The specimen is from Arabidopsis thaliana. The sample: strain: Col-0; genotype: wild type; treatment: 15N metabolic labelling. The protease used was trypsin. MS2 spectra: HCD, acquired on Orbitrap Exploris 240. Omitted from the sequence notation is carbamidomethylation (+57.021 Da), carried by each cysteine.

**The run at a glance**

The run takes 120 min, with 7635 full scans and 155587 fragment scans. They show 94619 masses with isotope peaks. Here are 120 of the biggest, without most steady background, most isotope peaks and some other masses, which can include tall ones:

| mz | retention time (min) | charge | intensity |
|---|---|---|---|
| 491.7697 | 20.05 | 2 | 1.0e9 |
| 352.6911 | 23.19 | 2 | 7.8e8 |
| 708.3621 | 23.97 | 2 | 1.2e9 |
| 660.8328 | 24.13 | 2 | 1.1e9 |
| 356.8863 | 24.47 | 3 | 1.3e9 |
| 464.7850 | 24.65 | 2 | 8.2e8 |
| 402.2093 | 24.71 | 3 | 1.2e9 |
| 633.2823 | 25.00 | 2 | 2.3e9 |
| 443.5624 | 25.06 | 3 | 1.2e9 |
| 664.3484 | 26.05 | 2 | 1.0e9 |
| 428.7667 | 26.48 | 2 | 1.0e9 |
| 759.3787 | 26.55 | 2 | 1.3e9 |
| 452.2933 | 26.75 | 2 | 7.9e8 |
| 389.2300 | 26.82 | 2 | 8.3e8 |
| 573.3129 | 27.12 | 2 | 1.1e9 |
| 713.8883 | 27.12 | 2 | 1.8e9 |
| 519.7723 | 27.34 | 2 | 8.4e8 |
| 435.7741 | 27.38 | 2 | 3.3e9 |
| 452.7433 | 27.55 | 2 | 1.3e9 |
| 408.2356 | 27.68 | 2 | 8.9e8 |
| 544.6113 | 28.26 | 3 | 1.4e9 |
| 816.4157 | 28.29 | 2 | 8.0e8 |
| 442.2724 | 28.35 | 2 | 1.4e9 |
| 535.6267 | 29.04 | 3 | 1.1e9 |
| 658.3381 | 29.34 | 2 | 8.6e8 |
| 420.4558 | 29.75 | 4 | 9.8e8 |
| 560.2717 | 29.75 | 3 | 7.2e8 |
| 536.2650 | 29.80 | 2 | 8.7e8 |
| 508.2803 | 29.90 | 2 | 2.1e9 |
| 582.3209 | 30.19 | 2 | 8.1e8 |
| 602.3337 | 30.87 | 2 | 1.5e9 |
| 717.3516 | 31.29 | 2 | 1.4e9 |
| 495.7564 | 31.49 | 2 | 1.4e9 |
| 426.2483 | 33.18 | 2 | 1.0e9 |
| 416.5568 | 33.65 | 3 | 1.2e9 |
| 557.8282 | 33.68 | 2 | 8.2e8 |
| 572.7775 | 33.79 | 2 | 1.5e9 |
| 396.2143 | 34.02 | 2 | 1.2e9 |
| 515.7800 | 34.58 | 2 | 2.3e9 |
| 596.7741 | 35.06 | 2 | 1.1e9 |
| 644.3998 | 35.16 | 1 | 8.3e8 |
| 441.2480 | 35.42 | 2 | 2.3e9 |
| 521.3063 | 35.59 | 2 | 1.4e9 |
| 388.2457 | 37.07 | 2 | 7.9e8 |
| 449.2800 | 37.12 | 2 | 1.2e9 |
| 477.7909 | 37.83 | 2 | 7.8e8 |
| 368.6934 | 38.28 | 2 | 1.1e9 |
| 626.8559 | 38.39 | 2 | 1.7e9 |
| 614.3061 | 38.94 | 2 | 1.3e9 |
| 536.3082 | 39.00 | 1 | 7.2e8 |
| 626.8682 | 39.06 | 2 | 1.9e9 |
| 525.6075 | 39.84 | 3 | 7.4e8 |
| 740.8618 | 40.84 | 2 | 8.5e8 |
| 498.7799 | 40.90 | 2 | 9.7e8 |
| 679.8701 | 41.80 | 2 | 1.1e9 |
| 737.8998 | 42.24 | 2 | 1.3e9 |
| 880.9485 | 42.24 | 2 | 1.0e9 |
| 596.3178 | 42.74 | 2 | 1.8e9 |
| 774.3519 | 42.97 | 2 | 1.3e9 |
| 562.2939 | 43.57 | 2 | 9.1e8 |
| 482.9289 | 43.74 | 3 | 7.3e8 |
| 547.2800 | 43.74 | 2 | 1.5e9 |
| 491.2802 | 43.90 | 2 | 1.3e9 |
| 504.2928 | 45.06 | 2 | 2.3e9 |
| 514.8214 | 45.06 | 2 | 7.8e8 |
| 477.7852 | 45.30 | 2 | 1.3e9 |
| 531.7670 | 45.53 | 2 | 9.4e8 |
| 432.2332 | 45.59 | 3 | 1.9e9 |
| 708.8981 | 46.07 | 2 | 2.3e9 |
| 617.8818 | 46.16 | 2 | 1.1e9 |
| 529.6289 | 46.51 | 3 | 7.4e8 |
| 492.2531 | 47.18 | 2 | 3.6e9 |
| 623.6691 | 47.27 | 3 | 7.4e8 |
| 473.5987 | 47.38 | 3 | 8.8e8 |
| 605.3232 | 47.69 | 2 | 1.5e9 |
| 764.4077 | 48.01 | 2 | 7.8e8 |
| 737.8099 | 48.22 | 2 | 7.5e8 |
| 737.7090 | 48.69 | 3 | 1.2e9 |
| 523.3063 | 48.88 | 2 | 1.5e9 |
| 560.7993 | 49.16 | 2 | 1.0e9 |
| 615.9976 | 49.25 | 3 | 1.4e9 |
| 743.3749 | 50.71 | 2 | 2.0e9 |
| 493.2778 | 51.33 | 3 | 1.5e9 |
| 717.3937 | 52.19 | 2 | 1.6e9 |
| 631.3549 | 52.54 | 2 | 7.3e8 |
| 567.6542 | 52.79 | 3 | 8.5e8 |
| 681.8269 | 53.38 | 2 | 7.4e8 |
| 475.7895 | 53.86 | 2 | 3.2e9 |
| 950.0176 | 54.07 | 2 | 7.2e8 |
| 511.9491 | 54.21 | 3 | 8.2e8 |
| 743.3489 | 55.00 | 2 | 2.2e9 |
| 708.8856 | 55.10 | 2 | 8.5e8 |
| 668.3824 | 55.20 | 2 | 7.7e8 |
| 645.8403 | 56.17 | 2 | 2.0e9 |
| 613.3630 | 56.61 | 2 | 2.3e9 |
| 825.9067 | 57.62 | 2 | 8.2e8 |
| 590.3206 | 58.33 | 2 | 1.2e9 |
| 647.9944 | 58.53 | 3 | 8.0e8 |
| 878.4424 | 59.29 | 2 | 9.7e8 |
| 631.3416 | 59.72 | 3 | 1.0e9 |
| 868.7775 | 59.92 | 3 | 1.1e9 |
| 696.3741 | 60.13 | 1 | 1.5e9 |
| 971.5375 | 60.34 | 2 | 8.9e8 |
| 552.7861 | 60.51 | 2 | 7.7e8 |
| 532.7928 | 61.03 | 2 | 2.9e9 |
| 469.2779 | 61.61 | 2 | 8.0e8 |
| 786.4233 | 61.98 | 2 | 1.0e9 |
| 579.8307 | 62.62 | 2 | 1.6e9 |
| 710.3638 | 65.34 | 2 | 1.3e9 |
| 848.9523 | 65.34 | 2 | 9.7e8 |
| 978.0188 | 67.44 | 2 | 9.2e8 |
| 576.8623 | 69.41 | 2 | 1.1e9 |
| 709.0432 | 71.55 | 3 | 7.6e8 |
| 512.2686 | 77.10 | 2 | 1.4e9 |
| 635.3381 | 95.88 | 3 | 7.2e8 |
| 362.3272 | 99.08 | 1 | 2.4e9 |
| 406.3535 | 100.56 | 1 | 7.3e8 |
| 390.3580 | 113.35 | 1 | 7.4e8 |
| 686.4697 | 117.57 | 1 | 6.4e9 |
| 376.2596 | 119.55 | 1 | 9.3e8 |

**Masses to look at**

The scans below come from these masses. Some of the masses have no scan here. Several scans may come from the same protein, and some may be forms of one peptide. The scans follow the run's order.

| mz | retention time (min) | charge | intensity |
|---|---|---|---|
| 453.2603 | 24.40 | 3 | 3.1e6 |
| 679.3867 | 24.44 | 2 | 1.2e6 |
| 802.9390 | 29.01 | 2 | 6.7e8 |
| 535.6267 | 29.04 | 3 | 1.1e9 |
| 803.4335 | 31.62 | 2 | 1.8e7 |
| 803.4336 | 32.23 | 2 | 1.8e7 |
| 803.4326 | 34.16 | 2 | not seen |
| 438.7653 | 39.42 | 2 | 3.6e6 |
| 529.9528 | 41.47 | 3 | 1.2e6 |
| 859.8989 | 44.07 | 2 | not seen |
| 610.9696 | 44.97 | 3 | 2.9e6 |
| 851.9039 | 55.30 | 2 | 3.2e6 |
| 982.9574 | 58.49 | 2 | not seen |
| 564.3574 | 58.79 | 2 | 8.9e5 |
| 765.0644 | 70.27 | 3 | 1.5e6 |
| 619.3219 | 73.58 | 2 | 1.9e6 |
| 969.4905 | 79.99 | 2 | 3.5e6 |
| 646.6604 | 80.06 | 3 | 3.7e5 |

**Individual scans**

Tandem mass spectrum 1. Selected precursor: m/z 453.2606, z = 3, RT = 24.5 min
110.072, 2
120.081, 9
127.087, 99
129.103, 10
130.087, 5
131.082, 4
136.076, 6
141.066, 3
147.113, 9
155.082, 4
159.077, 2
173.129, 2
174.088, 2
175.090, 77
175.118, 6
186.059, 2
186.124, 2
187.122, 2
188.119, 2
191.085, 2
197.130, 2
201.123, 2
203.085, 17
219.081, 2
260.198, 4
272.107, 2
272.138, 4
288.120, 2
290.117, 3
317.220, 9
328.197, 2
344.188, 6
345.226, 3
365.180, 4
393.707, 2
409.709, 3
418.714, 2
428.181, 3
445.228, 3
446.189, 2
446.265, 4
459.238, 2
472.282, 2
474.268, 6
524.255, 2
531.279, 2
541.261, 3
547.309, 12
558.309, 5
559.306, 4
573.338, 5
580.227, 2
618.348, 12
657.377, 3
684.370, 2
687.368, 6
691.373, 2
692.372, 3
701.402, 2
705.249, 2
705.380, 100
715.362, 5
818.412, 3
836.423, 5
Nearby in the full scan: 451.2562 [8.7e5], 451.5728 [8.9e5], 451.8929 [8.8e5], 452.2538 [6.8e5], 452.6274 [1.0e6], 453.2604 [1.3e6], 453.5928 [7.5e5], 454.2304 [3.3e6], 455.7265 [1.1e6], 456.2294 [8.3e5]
Fragment annotation: 175.118: y(1); 345.226: y(3); 474.268: y(4); 573.338: y(5); 701.402: y(6); 328.197: b(3); 459.238: b(4); 558.309: b(5); 657.377: b(6); 684.370: y(6)-17
Likeliest peptide: KAQMVVQVEAVR
Confidence in the match: 0.90
Runners-up: n/a

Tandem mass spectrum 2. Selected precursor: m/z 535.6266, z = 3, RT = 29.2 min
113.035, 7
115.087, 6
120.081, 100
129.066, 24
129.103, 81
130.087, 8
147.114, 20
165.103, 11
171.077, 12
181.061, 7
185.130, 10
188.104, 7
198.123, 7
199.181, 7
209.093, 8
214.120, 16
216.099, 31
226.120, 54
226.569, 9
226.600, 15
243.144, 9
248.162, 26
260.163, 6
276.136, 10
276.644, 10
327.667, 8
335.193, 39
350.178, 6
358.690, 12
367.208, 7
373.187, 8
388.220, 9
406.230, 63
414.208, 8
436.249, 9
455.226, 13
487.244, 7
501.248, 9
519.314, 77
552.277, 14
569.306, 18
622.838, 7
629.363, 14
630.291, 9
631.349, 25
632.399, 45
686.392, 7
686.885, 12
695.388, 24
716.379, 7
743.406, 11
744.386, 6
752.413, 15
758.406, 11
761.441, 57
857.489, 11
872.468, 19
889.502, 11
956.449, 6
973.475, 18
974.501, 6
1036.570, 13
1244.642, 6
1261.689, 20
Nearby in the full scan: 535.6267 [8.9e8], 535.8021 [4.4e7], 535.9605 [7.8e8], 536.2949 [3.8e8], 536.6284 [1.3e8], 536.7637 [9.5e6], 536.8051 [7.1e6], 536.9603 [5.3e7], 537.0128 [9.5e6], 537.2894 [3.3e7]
Fragment annotation: 147.114: y(1); 248.162: y(2); 335.193: y(3); 406.230: y(4); 519.314: y(5); 260.163: y(5)(2+); 632.399: y(6); 761.441: y(7); 889.502: y(8); 1036.570: y(9); 1261.689: y(11); 631.349: y(11)(2+); 695.388: y(12)(2+); 752.413: y(13)(2+); 216.099: b(2); 569.306: b(5); 716.379: b(6); 358.690: b(6)(2+); 973.475: b(8); 487.244: b(8)(2+); 129.103: y(1)-18; 130.087: y(1)-17; 388.220: y(4)-18; 872.468: y(8)-17; 436.249: y(8)-18(2+); 1244.642: y(11)-17; 622.838: y(11)-17(2+); 686.392: y(12)-18(2+); 686.885: y(12)-17(2+); 743.406: y(13)-18(2+); 552.277: b(5)-17; 276.644: b(5)-17(2+); 350.178: b(6)-17(2+); 414.208: b(7)-17(2+); 956.449: b(8)-17; 188.104: a(2); 185.130: internal IA; 198.123: internal PQ-28; 226.120: internal PQ; 243.144: internal NK; 276.136: internal QF; 373.187: internal PQF; 501.248: internal PQFQ; 630.291: internal PQFQE; 120.081: immonium F
Likeliest peptide: TNKPQFQEIIASTK
Confidence in the match: 0.99
Runners-up: n/a

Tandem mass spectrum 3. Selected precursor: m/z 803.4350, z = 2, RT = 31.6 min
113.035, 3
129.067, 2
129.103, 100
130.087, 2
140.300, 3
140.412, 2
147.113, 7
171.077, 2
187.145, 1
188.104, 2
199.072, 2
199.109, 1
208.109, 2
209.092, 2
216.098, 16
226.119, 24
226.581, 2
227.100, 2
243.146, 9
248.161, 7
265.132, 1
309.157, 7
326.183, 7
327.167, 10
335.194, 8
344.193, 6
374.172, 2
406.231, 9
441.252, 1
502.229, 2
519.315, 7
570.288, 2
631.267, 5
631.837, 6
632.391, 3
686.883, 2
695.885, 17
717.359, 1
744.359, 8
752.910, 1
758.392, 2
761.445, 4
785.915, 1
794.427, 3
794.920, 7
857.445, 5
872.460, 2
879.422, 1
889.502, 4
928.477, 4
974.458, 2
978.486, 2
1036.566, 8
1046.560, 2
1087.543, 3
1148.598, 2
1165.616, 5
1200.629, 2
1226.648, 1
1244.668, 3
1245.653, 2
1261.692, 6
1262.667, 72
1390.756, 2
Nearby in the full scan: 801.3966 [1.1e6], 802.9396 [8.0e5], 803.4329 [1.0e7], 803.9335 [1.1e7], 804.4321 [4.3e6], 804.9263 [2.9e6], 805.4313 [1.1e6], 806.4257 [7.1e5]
Compared with scan 2, this peptide measures about 1.00 Da heavier. The peaks in common include scan 2's y(1), y(2), y(3), y(4), y(5), y(7), y(8) and y(9). Shifted by that mass, divided by the ion's charge: scan 2's b(8) to 974.458, y(11) to 1262.667, y(11)(2+) to 631.837, y(12)(2+) to 695.885, y(13)(2+) to 752.910.
Fragment annotation: 147.113: y(1); 248.161: y(2); 335.194: y(3); 406.231: y(4); 519.315: y(5); 761.445: y(7); 889.502: y(8); 1036.566: y(9); 1165.616: y(10); 1262.667: y(11); 631.837: y(11)(2+); 1390.756: y(12); 695.885: y(12)(2+); 752.910: y(13)(2+); 216.098: b(2); 344.193: b(3); 441.252: b(4); 570.288: b(5); 717.359: b(6); 974.458: b(8); 1087.543: b(9); 1200.629: b(10); 129.103: y(1)-18; 130.087: y(1)-17; 686.883: y(12)-18(2+); 199.072: b(2)-17; 326.183: b(3)-18; 327.167: b(3)-17; 188.104: a(2); 794.427: precursor-18(2+); 794.920: precursor-17(2+); 243.146: internal NK; 374.172: internal PQ[Deamidated]F; 502.229: internal PQ[Deamidated]FQ; 744.359: internal PQ[Deamidated]FQEI
Likeliest peptide: TNKPQ[Deamidated]FQEIIASTK
Confidence in the match: 0.99
Runners-up: n/a

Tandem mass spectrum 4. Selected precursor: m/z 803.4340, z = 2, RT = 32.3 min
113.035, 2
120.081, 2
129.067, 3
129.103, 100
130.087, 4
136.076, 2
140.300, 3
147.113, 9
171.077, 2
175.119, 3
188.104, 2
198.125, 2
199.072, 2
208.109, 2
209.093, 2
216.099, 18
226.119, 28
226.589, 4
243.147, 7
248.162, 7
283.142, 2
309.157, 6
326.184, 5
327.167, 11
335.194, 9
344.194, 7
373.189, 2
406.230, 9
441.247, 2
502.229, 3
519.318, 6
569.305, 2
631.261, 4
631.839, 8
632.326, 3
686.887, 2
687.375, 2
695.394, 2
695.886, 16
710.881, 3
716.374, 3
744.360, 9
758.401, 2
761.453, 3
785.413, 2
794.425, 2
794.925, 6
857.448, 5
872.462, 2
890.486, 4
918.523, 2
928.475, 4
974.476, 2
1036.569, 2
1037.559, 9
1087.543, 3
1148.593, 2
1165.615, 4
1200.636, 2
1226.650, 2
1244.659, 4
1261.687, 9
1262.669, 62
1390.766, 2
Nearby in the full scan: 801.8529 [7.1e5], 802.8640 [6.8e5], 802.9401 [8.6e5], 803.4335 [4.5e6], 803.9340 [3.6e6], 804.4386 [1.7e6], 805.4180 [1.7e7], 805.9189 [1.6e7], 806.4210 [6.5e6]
Same precursor as scan 3. A modification may sit on another residue here, which would move the fragments between the two sites. The peaks in common include that scan's y(4), y(5), y(7), y(10), y(11), y(11)(2+), y(12) and y(12)(2+).
Fragment annotation: 147.113: y(1); 248.162: y(2); 335.194: y(3); 406.230: y(4); 519.318: y(5); 761.453: y(7); 890.486: y(8); 1037.559: y(9); 1165.615: y(10); 1262.669: y(11); 631.839: y(11)(2+); 1390.766: y(12); 695.886: y(12)(2+); 216.099: b(2); 344.194: b(3); 441.247: b(4); 569.305: b(5); 716.374: b(6); 1087.543: b(9); 1200.636: b(10); 129.103: y(1)-18; 130.087: y(1)-17; 1148.593: y(10)-17; 1244.659: y(11)-18; 686.887: y(12)-18(2+); 687.375: y(12)-17(2+); 199.072: b(2)-17; 326.184: b(3)-18; 327.167: b(3)-17; 188.104: a(2); 794.425: precursor-18(2+); 794.925: precursor-17(2+); 198.125: internal PQ-28; 226.119: internal PQ; 243.147: internal NK; 373.189: internal PQF; 502.229: internal PQFQ[Deamidated]; 744.360: internal PQFQ[Deamidated]EI; 120.081: immonium F
Likeliest peptide: TNKPQFQ[Deamidated]EIIASTK
Confidence in the match: 0.99
Runners-up: n/a

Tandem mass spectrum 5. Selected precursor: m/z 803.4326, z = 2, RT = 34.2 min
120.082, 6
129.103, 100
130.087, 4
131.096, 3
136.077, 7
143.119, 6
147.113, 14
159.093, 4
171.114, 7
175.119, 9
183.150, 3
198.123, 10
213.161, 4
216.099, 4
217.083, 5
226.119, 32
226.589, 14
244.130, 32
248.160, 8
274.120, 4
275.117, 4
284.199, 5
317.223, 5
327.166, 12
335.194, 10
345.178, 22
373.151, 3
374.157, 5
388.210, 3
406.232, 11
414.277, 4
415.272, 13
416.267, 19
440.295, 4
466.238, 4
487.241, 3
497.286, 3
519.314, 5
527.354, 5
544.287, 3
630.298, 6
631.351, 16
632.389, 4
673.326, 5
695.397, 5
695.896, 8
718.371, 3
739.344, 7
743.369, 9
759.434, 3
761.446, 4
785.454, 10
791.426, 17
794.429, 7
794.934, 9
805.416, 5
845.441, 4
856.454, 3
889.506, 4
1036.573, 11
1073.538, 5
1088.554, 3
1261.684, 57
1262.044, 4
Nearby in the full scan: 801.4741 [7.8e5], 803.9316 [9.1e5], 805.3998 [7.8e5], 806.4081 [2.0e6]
The same precursor as scan 4, but 2 min later. A modification may sit on another residue here, which would move the fragments between the two sites. The peaks in common include that scan's y(1), y(2), y(3), y(4), y(5) and y(7).
Fragment annotation: 147.113: y(1); 248.160: y(2); 335.194: y(3); 406.232: y(4); 519.314: y(5); 632.389: y(6); 761.446: y(7); 889.506: y(8); 1036.573: y(9); 1261.684: y(11); 631.351: y(11)(2+); 695.397: y(12)(2+); 217.083: b(2); 345.178: b(3); 129.103: y(1)-18; 130.087: y(1)-17; 327.166: b(3)-18; 794.429: precursor-18(2+); 120.082: immonium F; 695.896: y(12)(2+) 13C; 794.934: precursor-18(2+) 13C
Likeliest peptide: TN[Deamidated]KPQFQEIIASTK
Confidence in the match: 0.98
Runners-up: n/a

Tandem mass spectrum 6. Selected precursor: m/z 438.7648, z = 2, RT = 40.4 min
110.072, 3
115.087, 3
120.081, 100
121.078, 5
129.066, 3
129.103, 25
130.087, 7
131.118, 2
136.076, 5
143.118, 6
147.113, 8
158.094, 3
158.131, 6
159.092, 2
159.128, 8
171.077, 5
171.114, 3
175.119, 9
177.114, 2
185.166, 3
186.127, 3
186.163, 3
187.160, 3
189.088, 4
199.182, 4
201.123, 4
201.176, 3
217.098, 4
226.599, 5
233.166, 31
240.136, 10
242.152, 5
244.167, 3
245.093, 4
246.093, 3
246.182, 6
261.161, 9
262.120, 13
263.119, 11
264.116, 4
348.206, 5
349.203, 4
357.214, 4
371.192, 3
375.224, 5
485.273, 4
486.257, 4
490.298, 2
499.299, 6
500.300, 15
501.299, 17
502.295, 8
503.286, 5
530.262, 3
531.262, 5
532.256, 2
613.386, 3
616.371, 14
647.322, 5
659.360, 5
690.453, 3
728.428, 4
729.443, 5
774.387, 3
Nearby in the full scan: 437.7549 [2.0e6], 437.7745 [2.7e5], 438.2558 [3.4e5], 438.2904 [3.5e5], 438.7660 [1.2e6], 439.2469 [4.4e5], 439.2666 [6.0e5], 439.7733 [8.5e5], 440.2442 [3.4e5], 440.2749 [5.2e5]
Fragment annotation: 246.182: y(2); 375.224: y(3); 503.286: y(4); 616.371: y(5); 729.443: y(6); 261.161: b(2); 502.295: b(4); 357.214: y(3)-18; 486.257: y(4)-17; 485.273: b(4)-17; 233.166: a(2); 242.152: internal LQ; 371.192: internal LQE; 120.081: immonium F
Likeliest peptide: FLLQEKV
Confidence in the match: 0.98
Runners-up: n/a

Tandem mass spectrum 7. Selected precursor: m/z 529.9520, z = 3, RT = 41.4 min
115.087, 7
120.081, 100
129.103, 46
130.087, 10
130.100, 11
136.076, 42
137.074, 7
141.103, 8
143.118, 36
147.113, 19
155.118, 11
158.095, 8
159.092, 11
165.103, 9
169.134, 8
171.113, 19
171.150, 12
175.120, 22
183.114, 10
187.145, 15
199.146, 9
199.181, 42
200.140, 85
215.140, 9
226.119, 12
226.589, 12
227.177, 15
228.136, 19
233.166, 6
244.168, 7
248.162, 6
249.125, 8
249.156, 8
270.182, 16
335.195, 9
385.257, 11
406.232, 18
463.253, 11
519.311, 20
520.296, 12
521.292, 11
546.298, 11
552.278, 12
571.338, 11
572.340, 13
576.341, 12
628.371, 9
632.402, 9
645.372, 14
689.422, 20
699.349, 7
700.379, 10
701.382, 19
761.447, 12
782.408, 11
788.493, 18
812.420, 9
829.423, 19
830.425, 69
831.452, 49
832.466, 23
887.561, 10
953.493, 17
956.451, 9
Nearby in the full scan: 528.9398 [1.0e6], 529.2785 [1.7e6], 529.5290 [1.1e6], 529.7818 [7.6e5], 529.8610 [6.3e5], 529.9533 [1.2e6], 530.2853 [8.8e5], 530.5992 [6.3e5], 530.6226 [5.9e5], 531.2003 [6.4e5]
Compared with scan 2, this peptide measures about 17.02 Da lighter. Shared peaks include that scan's y(1), y(2), y(3), y(4), y(5), y(6) and y(7). Moved by the same mass: scan 2's b(5) to 552.278, b(6) to 699.349, b(8) to 956.451.
Fragment annotation: 147.113: y(1); 248.162: y(2); 335.195: y(3); 406.232: y(4); 519.311: y(5); 632.402: y(6); 761.447: y(7); 552.278: b(5); 699.349: b(6); 956.451: b(8); 129.103: y(1)-18; 130.087: y(1)-17; 120.081: immonium F
Likeliest peptide: TN[Ammonia-loss]KPQFQEIIASTK
Confidence in the match: 0.60
Runners-up: TNKPQ[Ammonia-loss]FQEIIASTK (prob. 0.10); none of these (prob. 0.30)
These differ only in where the modification sits.

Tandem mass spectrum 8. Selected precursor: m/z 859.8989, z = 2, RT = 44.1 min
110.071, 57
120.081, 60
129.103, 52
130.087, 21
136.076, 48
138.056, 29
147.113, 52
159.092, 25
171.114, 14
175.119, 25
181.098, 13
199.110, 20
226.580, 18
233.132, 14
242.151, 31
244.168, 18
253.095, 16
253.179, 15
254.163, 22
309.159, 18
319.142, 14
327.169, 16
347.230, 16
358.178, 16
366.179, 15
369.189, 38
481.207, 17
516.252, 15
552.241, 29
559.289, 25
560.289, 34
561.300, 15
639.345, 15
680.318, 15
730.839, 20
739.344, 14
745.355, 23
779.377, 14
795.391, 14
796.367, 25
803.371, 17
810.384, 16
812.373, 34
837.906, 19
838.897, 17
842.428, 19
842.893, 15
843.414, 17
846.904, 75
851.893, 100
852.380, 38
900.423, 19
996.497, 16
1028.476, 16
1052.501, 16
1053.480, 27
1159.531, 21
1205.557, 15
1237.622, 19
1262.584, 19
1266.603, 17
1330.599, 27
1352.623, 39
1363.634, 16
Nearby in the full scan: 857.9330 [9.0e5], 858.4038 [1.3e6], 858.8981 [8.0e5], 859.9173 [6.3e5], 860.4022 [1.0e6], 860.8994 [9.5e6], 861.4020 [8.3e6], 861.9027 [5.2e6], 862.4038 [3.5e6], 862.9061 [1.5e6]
Fragment annotation: 147.113: y(1); 347.230: y(3); 639.345: y(5); 900.423: y(7); 1028.476: y(8); 1159.531: y(9); 1330.599: y(11); 739.344: y(12)(2+); 242.151: b(3); 560.289: b(6); 129.103: y(1)-18; 130.087: y(1)-17; 319.142: internal FGN; 120.081: immonium F; 136.076: immonium Y
Likeliest peptide: AGIFGNMQNM[Oxidation]YETVK
Confidence in the match: 0.99
Runners-up: n/a

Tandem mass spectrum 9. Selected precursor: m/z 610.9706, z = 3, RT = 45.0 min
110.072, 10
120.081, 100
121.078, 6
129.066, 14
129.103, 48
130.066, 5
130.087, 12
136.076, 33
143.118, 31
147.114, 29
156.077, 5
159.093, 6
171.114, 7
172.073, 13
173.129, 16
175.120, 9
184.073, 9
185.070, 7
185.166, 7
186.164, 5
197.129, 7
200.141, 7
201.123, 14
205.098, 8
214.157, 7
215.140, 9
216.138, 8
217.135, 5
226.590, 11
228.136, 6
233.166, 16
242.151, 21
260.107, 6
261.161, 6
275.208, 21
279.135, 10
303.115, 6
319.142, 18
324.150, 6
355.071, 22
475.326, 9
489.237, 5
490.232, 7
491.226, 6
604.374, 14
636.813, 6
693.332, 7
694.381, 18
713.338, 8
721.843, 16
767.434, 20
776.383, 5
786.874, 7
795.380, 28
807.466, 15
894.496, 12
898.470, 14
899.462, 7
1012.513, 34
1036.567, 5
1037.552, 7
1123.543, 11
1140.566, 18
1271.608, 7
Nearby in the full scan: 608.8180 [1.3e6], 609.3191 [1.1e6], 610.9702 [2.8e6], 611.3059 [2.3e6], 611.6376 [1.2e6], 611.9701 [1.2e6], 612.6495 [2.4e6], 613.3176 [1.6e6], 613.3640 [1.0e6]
Relative to scan 8, this peptide measures about 112.11 Da heavier. Recurring here: that scan's b(3) and y(1). Moved by the same mass, divided by the ion's charge: scan 8's y(7) to 1012.513 (y(8) here), y(8) to 1140.566 (y(9) here), y(12)(2+) to 795.380 (y(13)(2+) here).
Fragment annotation: 147.114: y(1); 275.208: y(2); 475.326: y(4); 604.374: y(5); 767.434: y(6); 898.470: y(7); 1012.513: y(8); 1140.566: y(9); 1271.608: y(10); 693.332: y(11)(2+); 721.843: y(12)(2+); 795.380: y(13)(2+); 129.066: b(2); 242.151: b(3); 129.103: y(1)-18; 130.087: y(1)-17; 1123.543: y(9)-17; 713.338: y(12)-17(2+); 786.874: y(13)-17(2+); 214.157: a(3); 143.118: internal GI-28; 171.114: internal GI; 172.073: internal GN; 173.129: internal TV-28; 201.123: internal TV; 205.098: internal FG; 233.166: internal IF-28; 260.107: internal MQ; 261.161: internal IF; 303.115: internal GNM; 319.142: internal FGN; 120.081: immonium F; 136.076: immonium Y
Likeliest peptide: AGIFGNMQNMYETVKK
Confidence in the match: 0.99
Runners-up: n/a

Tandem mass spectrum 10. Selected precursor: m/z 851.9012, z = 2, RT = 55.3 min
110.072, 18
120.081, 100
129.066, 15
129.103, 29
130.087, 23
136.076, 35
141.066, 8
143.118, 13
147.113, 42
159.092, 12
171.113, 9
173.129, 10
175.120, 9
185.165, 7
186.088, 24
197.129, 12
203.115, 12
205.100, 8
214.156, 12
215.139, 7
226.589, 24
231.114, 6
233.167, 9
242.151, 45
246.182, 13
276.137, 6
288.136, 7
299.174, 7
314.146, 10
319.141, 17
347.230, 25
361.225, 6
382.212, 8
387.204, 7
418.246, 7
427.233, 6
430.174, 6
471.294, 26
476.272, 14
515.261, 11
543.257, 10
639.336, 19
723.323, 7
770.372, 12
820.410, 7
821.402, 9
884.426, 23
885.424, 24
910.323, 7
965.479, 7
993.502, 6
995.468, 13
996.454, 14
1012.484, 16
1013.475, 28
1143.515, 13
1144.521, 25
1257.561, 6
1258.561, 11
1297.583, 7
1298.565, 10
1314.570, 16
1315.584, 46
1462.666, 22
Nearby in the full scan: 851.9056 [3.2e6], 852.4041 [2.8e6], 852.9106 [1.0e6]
Against scan 8, this peptide measures about 16.00 Da lighter. Recurring here: scan 8's b(3), y(1), y(3) and y(5). Shifted by that mass: that scan's y(7) to 884.426, y(8) to 1012.484, y(9) to 1143.515.
Fragment annotation: 147.113: y(1); 246.182: y(2); 347.230: y(3); 476.272: y(4); 639.336: y(5); 770.372: y(6); 884.426: y(7); 1012.484: y(8); 1143.515: y(9); 1257.561: y(10); 1314.570: y(11); 129.066: b(2); 242.151: b(3); 129.103: y(1)-18; 130.087: y(1)-17; 543.257: b(6)-17; 214.156: a(3); 143.118: internal GI-28; 171.113: internal GI; 205.100: internal FG; 319.141: internal FGN; 120.081: immonium F; 136.076: immonium Y; 885.424: y(7) 13C
Likeliest peptide: AGIFGNMQNMYETVK
Confidence in the match: 0.99
Runners-up: n/a

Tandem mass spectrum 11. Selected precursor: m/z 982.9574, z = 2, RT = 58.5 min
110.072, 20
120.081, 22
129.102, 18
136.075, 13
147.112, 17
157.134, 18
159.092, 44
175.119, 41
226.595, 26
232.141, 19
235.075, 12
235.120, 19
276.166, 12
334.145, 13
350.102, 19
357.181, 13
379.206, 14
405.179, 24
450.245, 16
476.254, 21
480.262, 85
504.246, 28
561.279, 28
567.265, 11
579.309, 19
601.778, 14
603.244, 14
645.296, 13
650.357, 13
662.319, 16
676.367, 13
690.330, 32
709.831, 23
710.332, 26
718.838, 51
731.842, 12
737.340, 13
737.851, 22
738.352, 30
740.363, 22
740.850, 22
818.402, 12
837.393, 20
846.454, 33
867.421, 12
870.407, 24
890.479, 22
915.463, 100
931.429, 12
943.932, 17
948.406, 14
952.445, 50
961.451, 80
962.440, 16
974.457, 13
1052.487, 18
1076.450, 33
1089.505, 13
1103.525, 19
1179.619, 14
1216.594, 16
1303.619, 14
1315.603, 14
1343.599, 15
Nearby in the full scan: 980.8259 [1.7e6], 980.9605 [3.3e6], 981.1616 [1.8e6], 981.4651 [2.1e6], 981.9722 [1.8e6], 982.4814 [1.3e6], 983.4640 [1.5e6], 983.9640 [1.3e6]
Fragment annotation: 147.112: y(1); 818.402: y(8); 915.463: y(9); 1103.525: y(11); 1216.594: y(12); 1303.619: y(13); 235.075: b(2); 350.102: b(3); 129.102: y(1)-18; 974.457: precursor-17(2+)
Likeliest peptide: M[Oxidation]SDLAQSLGMPPGLSEGMK
Confidence in the match: 0.90
Runners-up: n/a

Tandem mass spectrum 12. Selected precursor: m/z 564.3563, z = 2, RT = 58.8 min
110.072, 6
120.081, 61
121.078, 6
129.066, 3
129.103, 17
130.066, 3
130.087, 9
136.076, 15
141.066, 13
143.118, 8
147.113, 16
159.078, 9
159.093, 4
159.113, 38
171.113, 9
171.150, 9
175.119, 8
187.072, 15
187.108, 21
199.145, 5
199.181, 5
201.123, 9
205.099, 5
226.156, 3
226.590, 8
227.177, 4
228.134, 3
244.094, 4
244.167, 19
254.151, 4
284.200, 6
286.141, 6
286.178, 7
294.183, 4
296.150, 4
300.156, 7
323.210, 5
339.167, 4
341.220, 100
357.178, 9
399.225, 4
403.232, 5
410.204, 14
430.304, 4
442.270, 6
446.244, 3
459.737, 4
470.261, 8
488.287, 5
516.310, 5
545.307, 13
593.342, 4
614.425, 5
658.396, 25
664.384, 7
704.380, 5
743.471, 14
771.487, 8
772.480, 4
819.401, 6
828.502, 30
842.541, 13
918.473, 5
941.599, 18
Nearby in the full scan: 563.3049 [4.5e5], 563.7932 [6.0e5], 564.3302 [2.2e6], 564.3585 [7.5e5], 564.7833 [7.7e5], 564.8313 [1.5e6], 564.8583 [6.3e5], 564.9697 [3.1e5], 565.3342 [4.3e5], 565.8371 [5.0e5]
Fragment annotation: 147.113: y(1); 430.304: y(4); 614.425: y(6); 743.471: y(7); 842.541: y(8); 941.599: y(9); 187.108: b(2); 286.178: b(3); 129.103: y(1)-18; 130.087: y(1)-17; 159.113: a(2); 284.200: internal IGL; 300.156: internal VEA; 399.225: internal VVEA
Likeliest peptide: SVVVEAIGLLK
Confidence in the match: 0.99
Runners-up: n/a

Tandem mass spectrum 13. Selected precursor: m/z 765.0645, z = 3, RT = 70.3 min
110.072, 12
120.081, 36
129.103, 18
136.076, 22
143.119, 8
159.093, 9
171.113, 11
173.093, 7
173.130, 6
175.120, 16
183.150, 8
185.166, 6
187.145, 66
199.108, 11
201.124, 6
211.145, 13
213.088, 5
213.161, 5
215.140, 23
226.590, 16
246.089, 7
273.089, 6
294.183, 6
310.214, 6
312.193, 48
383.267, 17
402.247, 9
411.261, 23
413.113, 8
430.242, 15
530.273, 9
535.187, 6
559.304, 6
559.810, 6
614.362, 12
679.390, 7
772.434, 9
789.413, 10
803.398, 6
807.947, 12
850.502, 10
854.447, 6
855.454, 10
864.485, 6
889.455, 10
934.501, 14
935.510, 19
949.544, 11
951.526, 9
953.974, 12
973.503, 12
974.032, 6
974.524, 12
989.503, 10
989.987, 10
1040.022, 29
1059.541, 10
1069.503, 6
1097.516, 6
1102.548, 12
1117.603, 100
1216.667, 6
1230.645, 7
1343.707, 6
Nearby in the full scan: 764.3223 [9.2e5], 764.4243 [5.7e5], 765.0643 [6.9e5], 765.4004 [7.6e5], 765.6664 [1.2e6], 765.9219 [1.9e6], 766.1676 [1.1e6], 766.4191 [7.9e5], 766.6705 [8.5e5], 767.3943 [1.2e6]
Fragment annotation: 175.120: y(1); 803.398: y(6); 973.503: y(8); 1102.548: y(9); 1230.645: y(10); 1343.707: y(11); 789.413: y(13)(2+); 889.455: y(15)(2+); 953.974: y(16)(2+); 989.503: y(17)(2+); 1040.022: y(18)(2+); 215.140: b(2); 187.145: a(2); 120.081: immonium F
Likeliest peptide: TLTAEAESFLKEGIQ[Deamidated]EQLER
Confidence in the match: 0.55
Runners-up: TLTAEAESFLKEGIQEQ[Deamidated]LER (prob. 0.40)
These differ only in where the modification sits.

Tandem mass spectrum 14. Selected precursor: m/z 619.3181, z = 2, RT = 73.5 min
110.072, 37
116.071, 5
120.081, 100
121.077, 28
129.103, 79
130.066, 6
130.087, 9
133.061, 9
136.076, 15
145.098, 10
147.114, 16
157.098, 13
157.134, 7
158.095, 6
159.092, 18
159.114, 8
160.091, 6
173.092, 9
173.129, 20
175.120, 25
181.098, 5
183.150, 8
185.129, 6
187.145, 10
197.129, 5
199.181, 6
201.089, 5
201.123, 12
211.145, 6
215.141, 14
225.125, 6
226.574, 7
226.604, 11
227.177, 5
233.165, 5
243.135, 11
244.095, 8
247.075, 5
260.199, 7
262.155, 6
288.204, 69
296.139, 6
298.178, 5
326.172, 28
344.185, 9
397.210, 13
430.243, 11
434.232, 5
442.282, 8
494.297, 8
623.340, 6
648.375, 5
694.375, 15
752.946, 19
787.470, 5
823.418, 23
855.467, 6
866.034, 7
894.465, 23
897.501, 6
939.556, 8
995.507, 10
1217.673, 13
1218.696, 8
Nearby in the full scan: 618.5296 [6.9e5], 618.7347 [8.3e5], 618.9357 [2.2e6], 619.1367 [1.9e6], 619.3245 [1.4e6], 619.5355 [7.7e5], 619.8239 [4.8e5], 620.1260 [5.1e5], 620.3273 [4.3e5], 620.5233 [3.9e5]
Fragment annotation: 147.114: y(1); 260.199: y(2); 494.297: y(4); 623.340: y(5); 694.375: y(6); 823.418: y(7); 894.465: y(8); 995.507: y(9); 243.135: b(2); 344.185: b(3); 129.103: y(1)-18; 130.087: y(1)-17; 225.125: b(2)-18; 326.172: b(3)-18; 397.210: b(4)-18; 215.141: a(2); 120.081: immonium F
Likeliest peptide: [Formyl]-TLTAEAESFLK
Confidence in the match: 0.90
Runners-up: n/a

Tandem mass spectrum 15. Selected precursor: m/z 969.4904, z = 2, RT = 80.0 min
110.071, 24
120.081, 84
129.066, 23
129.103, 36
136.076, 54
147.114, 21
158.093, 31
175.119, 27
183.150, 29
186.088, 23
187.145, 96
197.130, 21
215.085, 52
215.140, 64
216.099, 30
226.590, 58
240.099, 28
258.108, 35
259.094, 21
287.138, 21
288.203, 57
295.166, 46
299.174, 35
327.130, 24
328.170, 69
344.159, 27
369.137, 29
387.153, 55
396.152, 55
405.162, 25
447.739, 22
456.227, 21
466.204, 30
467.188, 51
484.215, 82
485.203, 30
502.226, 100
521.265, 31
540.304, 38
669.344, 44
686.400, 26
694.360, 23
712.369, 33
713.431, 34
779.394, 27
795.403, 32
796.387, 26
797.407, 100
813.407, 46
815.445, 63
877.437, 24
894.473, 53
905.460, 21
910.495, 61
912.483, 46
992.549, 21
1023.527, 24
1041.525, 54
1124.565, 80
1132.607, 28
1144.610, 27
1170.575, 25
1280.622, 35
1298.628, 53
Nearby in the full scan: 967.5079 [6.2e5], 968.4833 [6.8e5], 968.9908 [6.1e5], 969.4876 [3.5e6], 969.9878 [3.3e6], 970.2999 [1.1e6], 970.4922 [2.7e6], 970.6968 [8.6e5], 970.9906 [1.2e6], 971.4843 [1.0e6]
Fragment annotation: 295.166: y(2); 216.099: b(2); 344.159: b(3); 502.226: b(5); 712.369: b(7); 813.407: b(8); 912.483: b(9); 1041.525: b(10); 1170.575: b(11); 1298.628: b(12); 327.130: b(3)-17; 484.215: b(5)-18; 485.203: b(5)-17; 694.360: b(7)-18; 795.403: b(8)-18; 796.387: b(8)-17; 894.473: b(9)-18; 1023.527: b(10)-18; 1280.622: b(12)-18; 287.138: internal QSA; 387.153: internal EEQ; 540.304: internal PLTVE; 669.344: internal PLTVEE; 136.076: immonium Y
Likeliest peptide: QSQSAPLTVEEQIMTIY
Confidence in the match: 0.99
Runners-up: n/a

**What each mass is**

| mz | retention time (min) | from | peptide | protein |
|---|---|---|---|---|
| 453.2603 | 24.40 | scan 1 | KAQMVVQVEAVR | STIC2 (or a close relative) |
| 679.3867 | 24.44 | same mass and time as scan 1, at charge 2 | KAQMVVQVEAVR | STIC2 (or a close relative) |
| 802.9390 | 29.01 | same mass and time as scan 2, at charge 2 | TNKPQFQEIIASTK | atpA |
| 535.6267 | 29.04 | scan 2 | TNKPQFQEIIASTK | atpA |
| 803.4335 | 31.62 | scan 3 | TNKPQ[Deamidated]FQEIIASTK | atpA |
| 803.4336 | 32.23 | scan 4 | TNKPQFQ[Deamidated]EIIASTK | atpA |
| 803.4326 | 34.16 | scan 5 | TN[Deamidated]KPQFQEIIASTK | atpA |
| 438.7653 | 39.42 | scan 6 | FLLQEKV | atpA |
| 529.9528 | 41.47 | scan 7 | TN[Ammonia-loss]KPQFQEIIASTK (uncertain) | atpA, if the peptide is right |
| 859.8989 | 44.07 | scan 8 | AGIFGNMQNM[Oxidation]YETVK | STIC2 |
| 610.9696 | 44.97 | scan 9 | AGIFGNMQNMYETVKK | STIC2 |
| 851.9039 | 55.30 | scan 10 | AGIFGNMQNMYETVK | STIC2 |
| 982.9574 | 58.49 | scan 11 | M[Oxidation]SDLAQSLGMPPGLSEGMK | STIC2 |
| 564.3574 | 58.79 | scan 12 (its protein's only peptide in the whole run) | SVVVEAIGLLK | AT3g19120/MVI11_3 (Q9LJL8) (rests on one peptide) |
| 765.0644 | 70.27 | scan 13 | TLTAEAESFLKEGIQ[Deamidated]EQLER (site uncertain) | atpA |
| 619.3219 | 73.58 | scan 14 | [Formyl]-TLTAEAESFLK | atpA |
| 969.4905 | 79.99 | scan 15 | QSQSAPLTVEEQIMTIY | atpA |
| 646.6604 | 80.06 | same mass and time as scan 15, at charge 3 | QSQSAPLTVEEQIMTIY | atpA |

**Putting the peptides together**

- Scans 1, 8, 9, 10 and 11: 4 peptides of Nucleoid-associated protein At2g24020, chloroplastic (STIC2, O82230). These scans cover residues 69-95 and 164-182 of its 182 residues. 1 of the peptides could also come from a close relative.
- Scans 2, 3, 4, 5, 6, 13, 14 and 15: 5 peptides of ATP synthase subunit alpha, chloroplastic (atpA, P56757). These scans cover residues 423-439 and 467-507 of its 507 residues. Scan 7 may belong here too.